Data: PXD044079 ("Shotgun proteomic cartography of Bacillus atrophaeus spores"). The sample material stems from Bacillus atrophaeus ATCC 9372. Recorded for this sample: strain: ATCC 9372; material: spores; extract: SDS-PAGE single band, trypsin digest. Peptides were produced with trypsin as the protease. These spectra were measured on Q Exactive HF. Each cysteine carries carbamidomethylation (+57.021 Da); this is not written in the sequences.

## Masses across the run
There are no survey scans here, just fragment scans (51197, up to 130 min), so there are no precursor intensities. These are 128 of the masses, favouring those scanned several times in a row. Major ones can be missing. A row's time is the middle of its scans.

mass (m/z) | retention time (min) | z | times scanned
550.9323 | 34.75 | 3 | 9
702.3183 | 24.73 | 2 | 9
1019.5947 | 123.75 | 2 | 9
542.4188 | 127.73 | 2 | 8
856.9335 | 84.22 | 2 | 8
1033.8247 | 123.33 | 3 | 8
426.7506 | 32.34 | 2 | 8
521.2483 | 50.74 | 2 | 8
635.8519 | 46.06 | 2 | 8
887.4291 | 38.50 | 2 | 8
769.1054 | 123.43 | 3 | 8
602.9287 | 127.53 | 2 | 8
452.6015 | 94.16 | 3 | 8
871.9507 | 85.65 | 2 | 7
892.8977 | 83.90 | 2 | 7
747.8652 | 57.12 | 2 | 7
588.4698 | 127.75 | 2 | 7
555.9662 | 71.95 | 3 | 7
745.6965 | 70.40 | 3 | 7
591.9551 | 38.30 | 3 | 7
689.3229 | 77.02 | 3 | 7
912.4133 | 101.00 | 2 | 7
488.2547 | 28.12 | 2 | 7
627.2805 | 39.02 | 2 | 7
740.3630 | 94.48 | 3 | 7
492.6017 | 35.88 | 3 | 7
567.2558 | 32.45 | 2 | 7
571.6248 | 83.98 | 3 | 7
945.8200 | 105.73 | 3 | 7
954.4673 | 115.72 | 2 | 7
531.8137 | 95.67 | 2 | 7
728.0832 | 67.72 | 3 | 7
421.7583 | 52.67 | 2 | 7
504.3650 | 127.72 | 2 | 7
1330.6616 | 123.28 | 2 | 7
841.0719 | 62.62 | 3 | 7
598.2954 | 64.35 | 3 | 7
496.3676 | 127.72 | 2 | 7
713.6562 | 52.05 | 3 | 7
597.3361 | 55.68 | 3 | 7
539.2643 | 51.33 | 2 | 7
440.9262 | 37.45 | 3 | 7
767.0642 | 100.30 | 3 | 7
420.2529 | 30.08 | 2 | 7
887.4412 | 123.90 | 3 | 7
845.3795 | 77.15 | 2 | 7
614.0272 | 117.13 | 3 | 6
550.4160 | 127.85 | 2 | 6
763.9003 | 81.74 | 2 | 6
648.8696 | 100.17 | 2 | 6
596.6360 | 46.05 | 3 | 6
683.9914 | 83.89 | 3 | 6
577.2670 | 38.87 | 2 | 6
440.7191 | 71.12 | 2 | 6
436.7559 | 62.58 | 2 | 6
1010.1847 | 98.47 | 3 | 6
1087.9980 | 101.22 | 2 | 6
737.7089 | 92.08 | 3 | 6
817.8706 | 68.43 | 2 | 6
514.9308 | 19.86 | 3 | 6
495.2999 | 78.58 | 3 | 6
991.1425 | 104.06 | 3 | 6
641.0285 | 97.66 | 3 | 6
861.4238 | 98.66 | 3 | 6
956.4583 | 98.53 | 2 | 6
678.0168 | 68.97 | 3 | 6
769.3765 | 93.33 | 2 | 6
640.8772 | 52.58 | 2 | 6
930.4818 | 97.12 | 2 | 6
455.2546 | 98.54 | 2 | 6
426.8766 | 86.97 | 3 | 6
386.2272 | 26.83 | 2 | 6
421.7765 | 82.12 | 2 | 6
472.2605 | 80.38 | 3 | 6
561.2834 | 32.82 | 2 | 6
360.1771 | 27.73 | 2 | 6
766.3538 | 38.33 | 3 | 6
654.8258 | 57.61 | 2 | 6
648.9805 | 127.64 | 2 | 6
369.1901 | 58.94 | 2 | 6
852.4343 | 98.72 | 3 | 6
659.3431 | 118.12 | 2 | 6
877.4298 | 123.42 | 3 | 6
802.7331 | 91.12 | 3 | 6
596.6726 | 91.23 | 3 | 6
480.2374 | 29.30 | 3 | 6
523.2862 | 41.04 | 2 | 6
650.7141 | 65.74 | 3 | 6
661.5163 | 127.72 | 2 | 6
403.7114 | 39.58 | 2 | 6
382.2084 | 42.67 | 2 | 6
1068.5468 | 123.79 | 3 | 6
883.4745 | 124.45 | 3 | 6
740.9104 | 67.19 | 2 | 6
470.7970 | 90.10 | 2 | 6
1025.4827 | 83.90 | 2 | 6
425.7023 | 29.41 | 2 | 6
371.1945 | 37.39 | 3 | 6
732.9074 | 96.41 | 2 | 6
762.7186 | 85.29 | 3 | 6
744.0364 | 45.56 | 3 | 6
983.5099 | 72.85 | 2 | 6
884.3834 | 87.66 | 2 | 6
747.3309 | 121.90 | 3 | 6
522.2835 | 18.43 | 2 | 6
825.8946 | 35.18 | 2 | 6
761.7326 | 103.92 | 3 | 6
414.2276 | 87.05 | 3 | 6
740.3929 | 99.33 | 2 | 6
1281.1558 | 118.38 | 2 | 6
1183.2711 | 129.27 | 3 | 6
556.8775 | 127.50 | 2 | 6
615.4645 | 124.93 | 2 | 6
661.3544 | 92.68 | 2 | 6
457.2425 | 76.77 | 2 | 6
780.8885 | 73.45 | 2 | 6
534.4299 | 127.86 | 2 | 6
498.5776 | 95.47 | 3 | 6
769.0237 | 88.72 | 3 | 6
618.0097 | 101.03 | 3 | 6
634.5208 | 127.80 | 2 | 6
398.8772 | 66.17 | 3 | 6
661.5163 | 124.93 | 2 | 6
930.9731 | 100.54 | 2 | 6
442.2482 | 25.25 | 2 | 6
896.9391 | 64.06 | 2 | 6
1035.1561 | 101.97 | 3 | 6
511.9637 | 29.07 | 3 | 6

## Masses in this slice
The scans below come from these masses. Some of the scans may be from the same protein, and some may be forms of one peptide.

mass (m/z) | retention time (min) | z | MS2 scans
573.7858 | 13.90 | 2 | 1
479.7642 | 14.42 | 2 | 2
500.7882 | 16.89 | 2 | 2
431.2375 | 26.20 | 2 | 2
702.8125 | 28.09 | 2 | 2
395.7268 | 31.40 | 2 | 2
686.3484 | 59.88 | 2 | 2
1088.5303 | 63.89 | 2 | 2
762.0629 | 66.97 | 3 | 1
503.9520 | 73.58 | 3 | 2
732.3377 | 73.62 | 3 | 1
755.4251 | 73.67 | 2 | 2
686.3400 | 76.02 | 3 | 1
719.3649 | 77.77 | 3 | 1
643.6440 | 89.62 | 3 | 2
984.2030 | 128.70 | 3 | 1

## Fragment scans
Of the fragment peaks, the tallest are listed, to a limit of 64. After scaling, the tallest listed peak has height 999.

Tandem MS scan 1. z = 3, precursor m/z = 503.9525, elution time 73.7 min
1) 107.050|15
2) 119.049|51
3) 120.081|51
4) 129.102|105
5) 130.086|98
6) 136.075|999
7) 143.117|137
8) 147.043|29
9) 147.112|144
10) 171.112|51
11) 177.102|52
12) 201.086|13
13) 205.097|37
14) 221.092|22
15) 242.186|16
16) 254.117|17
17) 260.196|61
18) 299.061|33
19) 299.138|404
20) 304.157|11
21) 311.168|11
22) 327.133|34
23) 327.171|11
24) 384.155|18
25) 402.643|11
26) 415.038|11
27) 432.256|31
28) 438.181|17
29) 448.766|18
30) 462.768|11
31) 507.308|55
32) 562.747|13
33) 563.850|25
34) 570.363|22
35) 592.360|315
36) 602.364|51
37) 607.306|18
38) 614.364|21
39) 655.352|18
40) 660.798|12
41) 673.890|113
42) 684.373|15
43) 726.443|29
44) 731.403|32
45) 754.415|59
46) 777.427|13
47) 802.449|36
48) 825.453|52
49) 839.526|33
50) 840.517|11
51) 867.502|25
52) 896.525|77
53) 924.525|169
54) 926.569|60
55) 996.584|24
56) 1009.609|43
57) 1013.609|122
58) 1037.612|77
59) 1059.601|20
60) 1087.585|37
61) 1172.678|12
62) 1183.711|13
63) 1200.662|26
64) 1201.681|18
Marked peaks:
147.112 y1
260.196 y2
570.363 y5
926.569 y8
1013.609 y9
507.308 y9^2
563.850 y10^2
1183.711 y11
592.360 y11^2
673.890 y12^2
327.133 b2
384.155 b3
129.102 y1-H2O
130.086 y1-NH3
242.186 y2-H2O
996.584 y9-NH3
299.138 a2
143.117 internal-GI-CO
171.112 internal-GI
221.092 internal-YG
311.168 internal-PNV
136.075 Y immonium
Interpretation: YYGISSIRPNVIK
Confidence: 99%
Protein: NADPH-dependent aldo-keto reductase (BATR1942_10100, A0ABM5LYE0)

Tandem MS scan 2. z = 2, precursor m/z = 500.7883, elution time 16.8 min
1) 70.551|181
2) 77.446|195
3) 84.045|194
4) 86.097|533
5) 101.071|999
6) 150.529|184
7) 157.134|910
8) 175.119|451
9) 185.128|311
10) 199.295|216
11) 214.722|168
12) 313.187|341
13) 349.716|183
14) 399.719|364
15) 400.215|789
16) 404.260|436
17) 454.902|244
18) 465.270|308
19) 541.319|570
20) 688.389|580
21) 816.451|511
Marked peaks:
175.119 y1
404.260 y3
541.319 y4
688.389 y5
816.451 y6
465.270 y7^2
185.128 b2
313.187 b3
399.719 y6-H2O^2
400.215 y6-NH3^2
157.134 a2
84.045 Q-NH3 immonium
86.097 L/I immonium
101.071 Q immonium
Interpretation: ALQFHTKR
Confidence: 99%
Protein: NADPH-dependent aldo-keto reductase (BATR1942_10100, A0ABM5LYE0)

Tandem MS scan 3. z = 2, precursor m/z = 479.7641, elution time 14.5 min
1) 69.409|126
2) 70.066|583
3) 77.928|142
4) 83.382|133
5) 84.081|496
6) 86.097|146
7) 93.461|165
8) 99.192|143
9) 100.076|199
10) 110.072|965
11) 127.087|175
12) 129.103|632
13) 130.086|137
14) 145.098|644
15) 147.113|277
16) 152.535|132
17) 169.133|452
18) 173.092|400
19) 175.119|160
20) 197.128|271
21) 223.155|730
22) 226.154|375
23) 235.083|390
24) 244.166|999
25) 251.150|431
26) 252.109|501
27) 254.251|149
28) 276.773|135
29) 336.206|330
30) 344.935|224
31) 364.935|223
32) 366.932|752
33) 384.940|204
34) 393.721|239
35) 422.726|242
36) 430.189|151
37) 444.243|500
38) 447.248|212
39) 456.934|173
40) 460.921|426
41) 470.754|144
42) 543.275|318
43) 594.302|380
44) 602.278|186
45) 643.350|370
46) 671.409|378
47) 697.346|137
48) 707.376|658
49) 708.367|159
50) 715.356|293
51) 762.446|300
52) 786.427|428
Marked peaks:
147.113 y1
244.166 y2
444.243 y4
715.356 b7
129.103 y1-H2O
130.086 y1-NH3
226.154 y2-H2O
697.346 b7-H2O
470.754 precursor-H2O^2
70.066 P immonium
84.081 K-NH3 immonium
86.097 L/I immonium
Interpretation: ISEKGEAPK
Confidence: 90%
Protein: Pyrimidine-nucleoside phosphorylase (BATR1942_17740, A0ABM5M2R0)

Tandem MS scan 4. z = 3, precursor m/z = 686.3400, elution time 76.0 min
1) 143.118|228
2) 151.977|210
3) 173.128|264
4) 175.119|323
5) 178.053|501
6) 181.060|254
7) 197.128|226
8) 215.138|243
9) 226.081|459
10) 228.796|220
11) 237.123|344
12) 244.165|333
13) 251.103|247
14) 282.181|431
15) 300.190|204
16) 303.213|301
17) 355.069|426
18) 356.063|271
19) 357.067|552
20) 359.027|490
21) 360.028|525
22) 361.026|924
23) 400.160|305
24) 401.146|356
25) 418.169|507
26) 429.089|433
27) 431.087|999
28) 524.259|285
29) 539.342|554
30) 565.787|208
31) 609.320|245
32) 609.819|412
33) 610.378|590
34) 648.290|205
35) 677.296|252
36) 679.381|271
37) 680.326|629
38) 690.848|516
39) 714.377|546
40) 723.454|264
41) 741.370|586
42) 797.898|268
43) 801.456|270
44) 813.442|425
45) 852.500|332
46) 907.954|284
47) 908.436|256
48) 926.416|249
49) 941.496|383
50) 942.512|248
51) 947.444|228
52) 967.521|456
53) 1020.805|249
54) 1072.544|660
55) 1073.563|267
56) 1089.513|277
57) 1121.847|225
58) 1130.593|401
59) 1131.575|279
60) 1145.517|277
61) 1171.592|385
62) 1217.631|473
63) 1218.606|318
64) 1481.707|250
Marked peaks:
303.213 y2
539.342 y4
610.378 y5
723.454 y6
852.500 y7
967.521 y8
1130.593 y9
1217.631 y10
609.320 y10^2
690.848 y11^2
741.370 y12^2
907.954 y15^2
226.081 b2-NH3
947.444 b16-NH3^2
680.326 precursor-H2O^3
Interpretation: QNGYLTYSYDELAHVRK
Confidence: 99%
Protein: NADPH-dependent aldo-keto reductase (BATR1942_10100, A0ABM5LYE0)

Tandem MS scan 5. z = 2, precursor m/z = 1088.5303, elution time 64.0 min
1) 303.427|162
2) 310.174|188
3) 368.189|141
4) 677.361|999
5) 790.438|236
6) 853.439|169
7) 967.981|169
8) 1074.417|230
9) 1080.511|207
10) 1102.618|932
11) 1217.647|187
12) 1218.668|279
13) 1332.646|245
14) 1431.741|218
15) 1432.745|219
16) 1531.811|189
Marked peaks:
310.174 y2
677.361 y6
790.438 y7
1102.618 y10
1217.647 y11
1431.741 y13
1074.417 b11
368.189 internal-PQAA
1432.745 y13 13C
Interpretation: NQGGDSSVVDDPSKLPQAAYK
Confidence: 90%
Protein: Pyrimidine-nucleoside phosphorylase (BATR1942_17740, A0ABM5M2R0)

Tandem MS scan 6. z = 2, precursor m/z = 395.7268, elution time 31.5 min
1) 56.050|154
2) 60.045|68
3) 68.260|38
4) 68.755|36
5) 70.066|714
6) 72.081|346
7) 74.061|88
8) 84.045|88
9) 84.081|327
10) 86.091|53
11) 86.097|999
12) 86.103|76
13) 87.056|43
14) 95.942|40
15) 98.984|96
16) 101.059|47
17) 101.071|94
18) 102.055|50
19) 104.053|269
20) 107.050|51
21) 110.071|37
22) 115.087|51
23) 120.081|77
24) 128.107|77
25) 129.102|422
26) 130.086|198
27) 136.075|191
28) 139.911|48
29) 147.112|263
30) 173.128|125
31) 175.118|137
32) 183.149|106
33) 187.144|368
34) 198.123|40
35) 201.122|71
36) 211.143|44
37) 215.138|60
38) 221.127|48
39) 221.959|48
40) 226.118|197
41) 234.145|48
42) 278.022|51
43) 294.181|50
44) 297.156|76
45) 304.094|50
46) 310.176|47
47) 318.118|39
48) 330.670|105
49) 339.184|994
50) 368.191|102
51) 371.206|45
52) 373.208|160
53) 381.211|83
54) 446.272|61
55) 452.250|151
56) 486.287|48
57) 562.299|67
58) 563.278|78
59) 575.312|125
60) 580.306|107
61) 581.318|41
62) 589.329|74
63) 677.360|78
Marked peaks:
147.112 y1
310.176 y2
381.211 y3
452.250 y4
580.306 y5
677.360 y6
339.184 y6^2
211.143 b2
129.102 y1-H2O
130.086 y1-NH3
563.278 y5-NH3
330.670 y6-NH3^2
183.149 a2
198.123 internal-PQ-CO
226.118 internal-PQ
297.156 internal-PQA
368.191 internal-PQAA
70.066 P immonium
84.045 Q-NH3 immonium
84.081 K-NH3 immonium
86.097 L/I immonium
101.071 Q immonium
136.075 Y immonium
Interpretation: LPQAAYK
Confidence: 99%
Protein: Pyrimidine-nucleoside phosphorylase (BATR1942_17740, A0ABM5M2R0)

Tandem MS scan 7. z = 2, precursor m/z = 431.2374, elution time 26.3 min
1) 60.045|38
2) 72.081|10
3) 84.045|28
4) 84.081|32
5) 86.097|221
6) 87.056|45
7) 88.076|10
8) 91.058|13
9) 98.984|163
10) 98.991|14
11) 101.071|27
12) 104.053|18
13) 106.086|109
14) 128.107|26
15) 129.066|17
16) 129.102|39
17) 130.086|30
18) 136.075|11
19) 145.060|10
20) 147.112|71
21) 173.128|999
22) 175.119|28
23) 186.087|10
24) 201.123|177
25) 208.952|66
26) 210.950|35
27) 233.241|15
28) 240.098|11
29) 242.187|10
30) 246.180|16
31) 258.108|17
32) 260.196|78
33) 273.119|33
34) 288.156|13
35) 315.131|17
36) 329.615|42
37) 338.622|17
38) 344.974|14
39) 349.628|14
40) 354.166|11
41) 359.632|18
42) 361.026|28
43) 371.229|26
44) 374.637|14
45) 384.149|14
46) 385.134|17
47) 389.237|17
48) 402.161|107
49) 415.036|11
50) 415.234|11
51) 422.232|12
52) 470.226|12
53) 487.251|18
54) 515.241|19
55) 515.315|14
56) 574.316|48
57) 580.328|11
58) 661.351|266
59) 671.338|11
Marked peaks:
147.112 y1
260.196 y2
389.237 y3
574.316 y5
661.351 y6
201.123 b2
288.156 b3
129.102 y1-H2O
130.086 y1-NH3
242.187 y2-H2O
371.229 y3-H2O
60.045 a1
173.128 a2
422.232 precursor-H2O^2
145.060 internal-SG
186.087 internal-GQ
240.098 internal-QE-H2O
258.108 internal-QE
273.119 internal-SGQ
315.131 internal-GQE
402.161 internal-SGQE
84.045 E-H2O immonium
84.081 K-NH3 immonium
86.097 L/I immonium
101.071 Q immonium
Interpretation: SLSGQEIK
Confidence: 99%
Protein: NADPH-dependent aldo-keto reductase (BATR1942_10100, A0ABM5LYE0)

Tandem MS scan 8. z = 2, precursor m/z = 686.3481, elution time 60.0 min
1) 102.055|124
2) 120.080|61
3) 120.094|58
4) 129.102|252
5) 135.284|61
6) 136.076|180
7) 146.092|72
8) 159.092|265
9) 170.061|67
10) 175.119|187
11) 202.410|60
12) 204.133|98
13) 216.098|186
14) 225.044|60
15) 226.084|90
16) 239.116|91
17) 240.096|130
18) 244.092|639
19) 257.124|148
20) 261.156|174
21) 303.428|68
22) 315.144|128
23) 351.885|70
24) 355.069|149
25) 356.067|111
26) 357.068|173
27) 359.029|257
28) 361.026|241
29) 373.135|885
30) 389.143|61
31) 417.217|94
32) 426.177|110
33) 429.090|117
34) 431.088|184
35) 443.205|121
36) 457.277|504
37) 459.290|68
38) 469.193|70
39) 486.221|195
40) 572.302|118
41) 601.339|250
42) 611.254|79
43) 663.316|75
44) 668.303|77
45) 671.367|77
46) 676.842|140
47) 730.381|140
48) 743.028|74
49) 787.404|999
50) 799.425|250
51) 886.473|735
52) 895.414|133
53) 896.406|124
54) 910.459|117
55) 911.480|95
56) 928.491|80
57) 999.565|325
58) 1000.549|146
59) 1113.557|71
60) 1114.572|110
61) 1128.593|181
Marked peaks:
175.119 y1
417.217 y3
601.339 y5
730.381 y6
787.404 y7
886.473 y8
999.565 y9
1128.593 y10
244.092 b2
373.135 b3
486.221 b4
226.084 b2-H2O
469.193 b4-NH3
216.098 a2
102.055 E immonium
Interpretation: NEEIVGEAIQNR
Confidence: 99%
Protein: NADPH-dependent aldo-keto reductase (BATR1942_10100, A0ABM5LYE0)
Further peaks fit a co-eluting peptide: QQWQGAVDPVGGK [z=2] - y2 204.133, b2 257.124, y3 261.156, b3 443.205, y5 457.277, y6 572.302, y7 671.367, y9 799.425

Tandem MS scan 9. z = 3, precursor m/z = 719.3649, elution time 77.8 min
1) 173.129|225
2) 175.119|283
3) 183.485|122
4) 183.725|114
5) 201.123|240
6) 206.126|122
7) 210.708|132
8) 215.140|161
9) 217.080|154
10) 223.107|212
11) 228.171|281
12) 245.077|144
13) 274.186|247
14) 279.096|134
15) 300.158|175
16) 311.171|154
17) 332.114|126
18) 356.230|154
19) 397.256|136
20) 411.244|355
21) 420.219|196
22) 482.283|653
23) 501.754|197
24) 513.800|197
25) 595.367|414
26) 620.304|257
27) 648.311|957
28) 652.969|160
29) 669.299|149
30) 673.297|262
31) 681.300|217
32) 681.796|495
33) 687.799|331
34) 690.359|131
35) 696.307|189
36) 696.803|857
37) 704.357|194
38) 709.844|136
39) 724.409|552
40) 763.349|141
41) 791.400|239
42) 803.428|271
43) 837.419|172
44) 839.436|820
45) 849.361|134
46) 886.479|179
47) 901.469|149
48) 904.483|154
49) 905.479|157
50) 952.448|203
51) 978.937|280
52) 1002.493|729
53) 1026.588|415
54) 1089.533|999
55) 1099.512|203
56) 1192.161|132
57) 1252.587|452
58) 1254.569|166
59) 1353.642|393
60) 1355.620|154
Marked peaks:
175.119 y1
274.186 y2
411.244 y3
206.126 y3^2
482.283 y4
595.367 y5
724.409 y6
839.436 y7
420.219 y7^2
1002.493 y8
501.754 y8^2
1089.533 y9
1252.587 y10
1353.642 y11
228.171 b2
356.230 b3
690.359 b6
803.428 b7
904.483 b8
886.479 b8-H2O
215.140 internal-LT
217.080 internal-DE-CO
245.077 internal-DE
279.096 internal-YD
905.479 b8 13C
Interpretation: VKQNGYLTYSYDELAHVR
Confidence: 99%
Protein: NADPH-dependent aldo-keto reductase (BATR1942_10100, A0ABM5LYE0)
Further peaks fit a co-eluting peptide: LSPEKIDDCFDYNYHLK [z=3] - b2 201.123, y3 397.256, y6 837.419, y7 952.448, y8 1099.512

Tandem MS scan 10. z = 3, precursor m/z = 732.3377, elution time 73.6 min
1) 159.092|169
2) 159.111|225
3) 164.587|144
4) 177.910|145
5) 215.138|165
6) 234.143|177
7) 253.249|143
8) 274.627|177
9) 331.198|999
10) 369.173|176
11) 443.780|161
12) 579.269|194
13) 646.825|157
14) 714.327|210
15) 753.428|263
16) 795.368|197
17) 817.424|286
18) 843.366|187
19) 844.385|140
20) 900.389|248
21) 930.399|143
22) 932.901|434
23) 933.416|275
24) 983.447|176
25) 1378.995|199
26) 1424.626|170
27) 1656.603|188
Marked peaks:
234.143 y2
331.198 y3
795.368 y6
714.327 b6
843.366 b7
900.389 b8
579.269 b10^2
932.901 b15^2
159.092 W immonium
Interpretation: AGNRWEEGKEGWYWDPSK
Confidence: 90%
Protein: NADPH-dependent aldo-keto reductase (BATR1942_10100, A0ABM5LYE0)

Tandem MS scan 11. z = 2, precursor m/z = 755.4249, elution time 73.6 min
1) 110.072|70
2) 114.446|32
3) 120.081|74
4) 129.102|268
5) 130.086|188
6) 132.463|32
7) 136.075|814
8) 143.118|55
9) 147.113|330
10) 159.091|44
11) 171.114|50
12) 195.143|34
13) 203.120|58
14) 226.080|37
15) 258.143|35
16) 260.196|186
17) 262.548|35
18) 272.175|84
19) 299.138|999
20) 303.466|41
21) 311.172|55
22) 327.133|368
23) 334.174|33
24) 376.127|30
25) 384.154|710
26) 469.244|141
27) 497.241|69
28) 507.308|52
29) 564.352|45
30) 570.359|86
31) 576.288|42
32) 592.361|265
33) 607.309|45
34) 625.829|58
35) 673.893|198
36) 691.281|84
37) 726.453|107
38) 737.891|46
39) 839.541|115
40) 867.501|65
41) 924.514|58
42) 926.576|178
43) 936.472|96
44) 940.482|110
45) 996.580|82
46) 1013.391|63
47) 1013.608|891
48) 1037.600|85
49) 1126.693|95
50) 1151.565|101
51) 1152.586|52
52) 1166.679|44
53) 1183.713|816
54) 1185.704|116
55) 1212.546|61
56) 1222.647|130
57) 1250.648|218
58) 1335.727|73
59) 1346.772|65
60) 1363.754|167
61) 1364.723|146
Same neutral mass as scan 1, in a different charge state and at about the same time. Shared peaks include scan 1's y2, y5, y8, y9, y9^2, y11, y11^2 and y12^2.
Marked peaks:
147.113 y1
260.196 y2
570.359 y5
726.453 y6
839.541 y7
926.576 y8
1013.608 y9
507.308 y9^2
1126.693 y10
1183.713 y11
592.361 y11^2
1346.772 y12
673.893 y12^2
327.133 b2
384.154 b3
497.241 b4
940.482 b8
576.288 b10^2
1250.648 b11
625.829 b11^2
129.102 y1-H2O
130.086 y1-NH3
996.580 y9-NH3
1166.679 y11-NH3
299.138 a2
469.244 a4
1222.647 a11
143.118 internal-GI-CO
171.114 internal-GI
258.143 internal-GIS
311.172 internal-PNV
334.174 internal-YGI
136.075 Y immonium
Interpretation: YYGISSIRPNVIK
Confidence: 99%
Protein: NADPH-dependent aldo-keto reductase (BATR1942_10100, A0ABM5LYE0)

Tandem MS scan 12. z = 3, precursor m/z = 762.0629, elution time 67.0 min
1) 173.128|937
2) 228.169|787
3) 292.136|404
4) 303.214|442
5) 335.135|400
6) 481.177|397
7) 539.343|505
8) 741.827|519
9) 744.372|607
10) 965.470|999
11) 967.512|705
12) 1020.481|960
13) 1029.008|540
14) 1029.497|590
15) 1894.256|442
Relative to scan 9, this peptide measures about 128.09 Da heavier. Recurring here: scan 9's b2. Shifted by that mass: that scan's y1 to 303.214 (y2 here), y3 to 539.343 (y4 here).
Marked peaks:
303.214 y2
539.343 y4
1029.008 y17^2
228.169 b2
1020.481 y17-NH3^2
335.135 internal-NGY
Interpretation: VKQNGYLTYSYDELAHVRK
Confidence: 60%
Protein: NADPH-dependent aldo-keto reductase (BATR1942_10100, A0ABM5LYE0), if the peptide is right

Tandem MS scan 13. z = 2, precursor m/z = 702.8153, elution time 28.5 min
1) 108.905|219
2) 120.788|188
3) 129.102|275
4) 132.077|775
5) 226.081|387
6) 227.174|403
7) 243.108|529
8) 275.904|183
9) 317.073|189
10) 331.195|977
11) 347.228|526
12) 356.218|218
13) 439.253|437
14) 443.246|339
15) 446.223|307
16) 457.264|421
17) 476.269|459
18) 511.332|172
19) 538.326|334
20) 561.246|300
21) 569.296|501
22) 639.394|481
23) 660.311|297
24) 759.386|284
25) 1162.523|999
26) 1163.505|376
Compared with scan 5, the neutral mass is about 771.43 Da lighter. Shifted by that mass: scan 5's y10 to 331.195 (y3 here), y11 to 446.223 (y4 here), y13 to 660.311 (y6 here).
Marked peaks:
331.195 y3
446.223 y4
561.246 y5
660.311 y6
759.386 y7
1162.523 y12
243.108 b2
129.102 y1-H2O
226.081 b2-NH3
Interpretation: NQGGDSSVVDDPSK
Confidence: 90%
Protein: Pyrimidine-nucleoside phosphorylase (BATR1942_17740, A0ABM5M2R0)

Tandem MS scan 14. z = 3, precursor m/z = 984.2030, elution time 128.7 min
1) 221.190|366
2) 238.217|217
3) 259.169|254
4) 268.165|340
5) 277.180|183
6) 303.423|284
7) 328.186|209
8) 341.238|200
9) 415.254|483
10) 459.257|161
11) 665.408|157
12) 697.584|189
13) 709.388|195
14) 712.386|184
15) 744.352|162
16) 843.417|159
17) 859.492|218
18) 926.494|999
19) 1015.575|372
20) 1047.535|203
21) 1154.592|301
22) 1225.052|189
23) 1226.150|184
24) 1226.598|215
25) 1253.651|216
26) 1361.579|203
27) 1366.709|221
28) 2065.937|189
Marked peaks:
859.492 y9
1015.575 y11
328.186 b3
Interpretation: IDVPAKEAGVVSEIVADEIGVAAMLLGAGR
Confidence: 60%
Protein: Pyrimidine-nucleoside phosphorylase (BATR1942_17740, A0ABM5M2R0), if the peptide is right

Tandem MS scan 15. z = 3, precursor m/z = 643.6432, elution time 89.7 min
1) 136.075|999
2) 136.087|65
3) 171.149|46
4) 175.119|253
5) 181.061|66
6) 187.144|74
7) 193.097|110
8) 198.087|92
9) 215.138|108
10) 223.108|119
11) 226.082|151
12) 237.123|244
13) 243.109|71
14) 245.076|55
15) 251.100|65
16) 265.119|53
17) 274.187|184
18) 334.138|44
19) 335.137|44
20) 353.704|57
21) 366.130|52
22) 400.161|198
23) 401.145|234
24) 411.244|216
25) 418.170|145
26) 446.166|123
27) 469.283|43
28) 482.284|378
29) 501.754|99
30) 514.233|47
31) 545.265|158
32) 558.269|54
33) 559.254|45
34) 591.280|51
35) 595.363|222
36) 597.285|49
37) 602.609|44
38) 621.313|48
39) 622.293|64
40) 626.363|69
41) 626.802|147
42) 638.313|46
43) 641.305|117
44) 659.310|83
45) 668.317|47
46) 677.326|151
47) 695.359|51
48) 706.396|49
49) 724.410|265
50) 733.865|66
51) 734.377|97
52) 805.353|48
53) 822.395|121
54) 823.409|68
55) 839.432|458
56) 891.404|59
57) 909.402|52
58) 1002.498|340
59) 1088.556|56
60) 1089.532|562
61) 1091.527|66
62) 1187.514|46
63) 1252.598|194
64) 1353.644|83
Against scan 4, this peptide measures about 128.09 Da lighter. Moved by the same mass: that scan's y2 to 175.119 (y1 here), y4 to 411.244 (y3 here), y5 to 482.284 (y4 here), y6 to 595.363 (y5 here), y7 to 724.410 (y6 here).
Marked peaks:
175.119 y1
274.187 y2
411.244 y3
482.284 y4
595.363 y5
724.410 y6
839.432 y7
1002.498 y8
501.754 y8^2
1089.532 y9
545.265 y9^2
1252.598 y10
626.802 y10^2
1353.644 y11
733.865 y12^2
243.109 b2
677.326 b6
706.396 y6-H2O
353.704 y6-H2O^2
668.317 y11-H2O^2
226.082 b2-NH3
446.166 b4-NH3
558.269 b5-H2O
559.254 b5-NH3
659.310 b6-H2O
909.402 b8-H2O
187.144 internal-LT-CO
215.138 internal-LT
223.108 internal-YS-CO
237.123 internal-TY-CO
245.076 internal-DE
251.100 internal-YS
265.119 internal-TY
335.137 internal-NGY
366.130 internal-SYD
136.075 Y immonium
Interpretation: QNGYLTYSYDELAHVR
Confidence: 99%
Protein: NADPH-dependent aldo-keto reductase (BATR1942_10100, A0ABM5LYE0)

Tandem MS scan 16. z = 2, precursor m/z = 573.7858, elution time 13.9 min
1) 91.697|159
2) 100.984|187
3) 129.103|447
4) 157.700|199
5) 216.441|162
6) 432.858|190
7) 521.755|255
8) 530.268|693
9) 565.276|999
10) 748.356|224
Marked peaks:
748.356 b6
530.268 b4-H2O
565.276 precursor-NH3^2
Interpretation: RDIYEAHRS
Confidence: 60%
Protein: NADPH-dependent aldo-keto reductase (BATR1942_10100, A0ABM5LYE0), if the peptide is right

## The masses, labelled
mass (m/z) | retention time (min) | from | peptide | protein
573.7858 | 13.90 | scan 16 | RDIYEAHRS (uncertain) | NADPH-dependent aldo-keto reductase (A0ABM5LYE0), if the peptide is right
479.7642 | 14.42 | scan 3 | ISEKGEAPK | Pyrimidine-nucleoside phosphorylase (A0ABM5M2R0)
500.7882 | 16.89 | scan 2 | ALQFHTKR | NADPH-dependent aldo-keto reductase (A0ABM5LYE0)
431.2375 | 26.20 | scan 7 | SLSGQEIK | NADPH-dependent aldo-keto reductase (A0ABM5LYE0)
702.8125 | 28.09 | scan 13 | NQGGDSSVVDDPSK | Pyrimidine-nucleoside phosphorylase (A0ABM5M2R0)
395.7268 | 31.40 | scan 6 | LPQAAYK | Pyrimidine-nucleoside phosphorylase (A0ABM5M2R0)
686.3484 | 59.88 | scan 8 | NEEIVGEAIQNR | NADPH-dependent aldo-keto reductase (A0ABM5LYE0)
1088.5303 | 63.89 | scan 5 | NQGGDSSVVDDPSKLPQAAYK | Pyrimidine-nucleoside phosphorylase (A0ABM5M2R0)
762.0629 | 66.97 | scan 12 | VKQNGYLTYSYDELAHVRK (uncertain) | NADPH-dependent aldo-keto reductase (A0ABM5LYE0), if the peptide is right
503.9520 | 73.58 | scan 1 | YYGISSIRPNVIK | NADPH-dependent aldo-keto reductase (A0ABM5LYE0)
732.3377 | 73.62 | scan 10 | AGNRWEEGKEGWYWDPSK | NADPH-dependent aldo-keto reductase (A0ABM5LYE0)
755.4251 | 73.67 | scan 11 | YYGISSIRPNVIK | NADPH-dependent aldo-keto reductase (A0ABM5LYE0)
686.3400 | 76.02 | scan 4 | QNGYLTYSYDELAHVRK | NADPH-dependent aldo-keto reductase (A0ABM5LYE0)
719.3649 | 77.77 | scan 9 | VKQNGYLTYSYDELAHVR | NADPH-dependent aldo-keto reductase (A0ABM5LYE0)
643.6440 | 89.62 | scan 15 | QNGYLTYSYDELAHVR | NADPH-dependent aldo-keto reductase (A0ABM5LYE0)
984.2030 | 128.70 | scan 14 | IDVPAKEAGVVSEIVADEIGVAAMLLGAGR (uncertain) | Pyrimidine-nucleoside phosphorylase (A0ABM5M2R0), if the peptide is right

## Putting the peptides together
- Scans 1, 2, 4, 7, 8, 9, 10, 11 and 15: 8 peptides of NADPH-dependent aldo-keto reductase (BATR1942_10100, A0ABM5LYE0). These scans cover residues 56-67, 77-94, 145-157, 216-234 and 283-298 of its 306 residues. Scans 12 and 16 may belong here too.
- Scans 3, 5, 6 and 13: 4 peptides of Pyrimidine-nucleoside phosphorylase (BATR1942_17740, A0ABM5M2R0). These scans cover residues 315-335 and 417-425 of its 433 residues. Scan 14 may belong here too.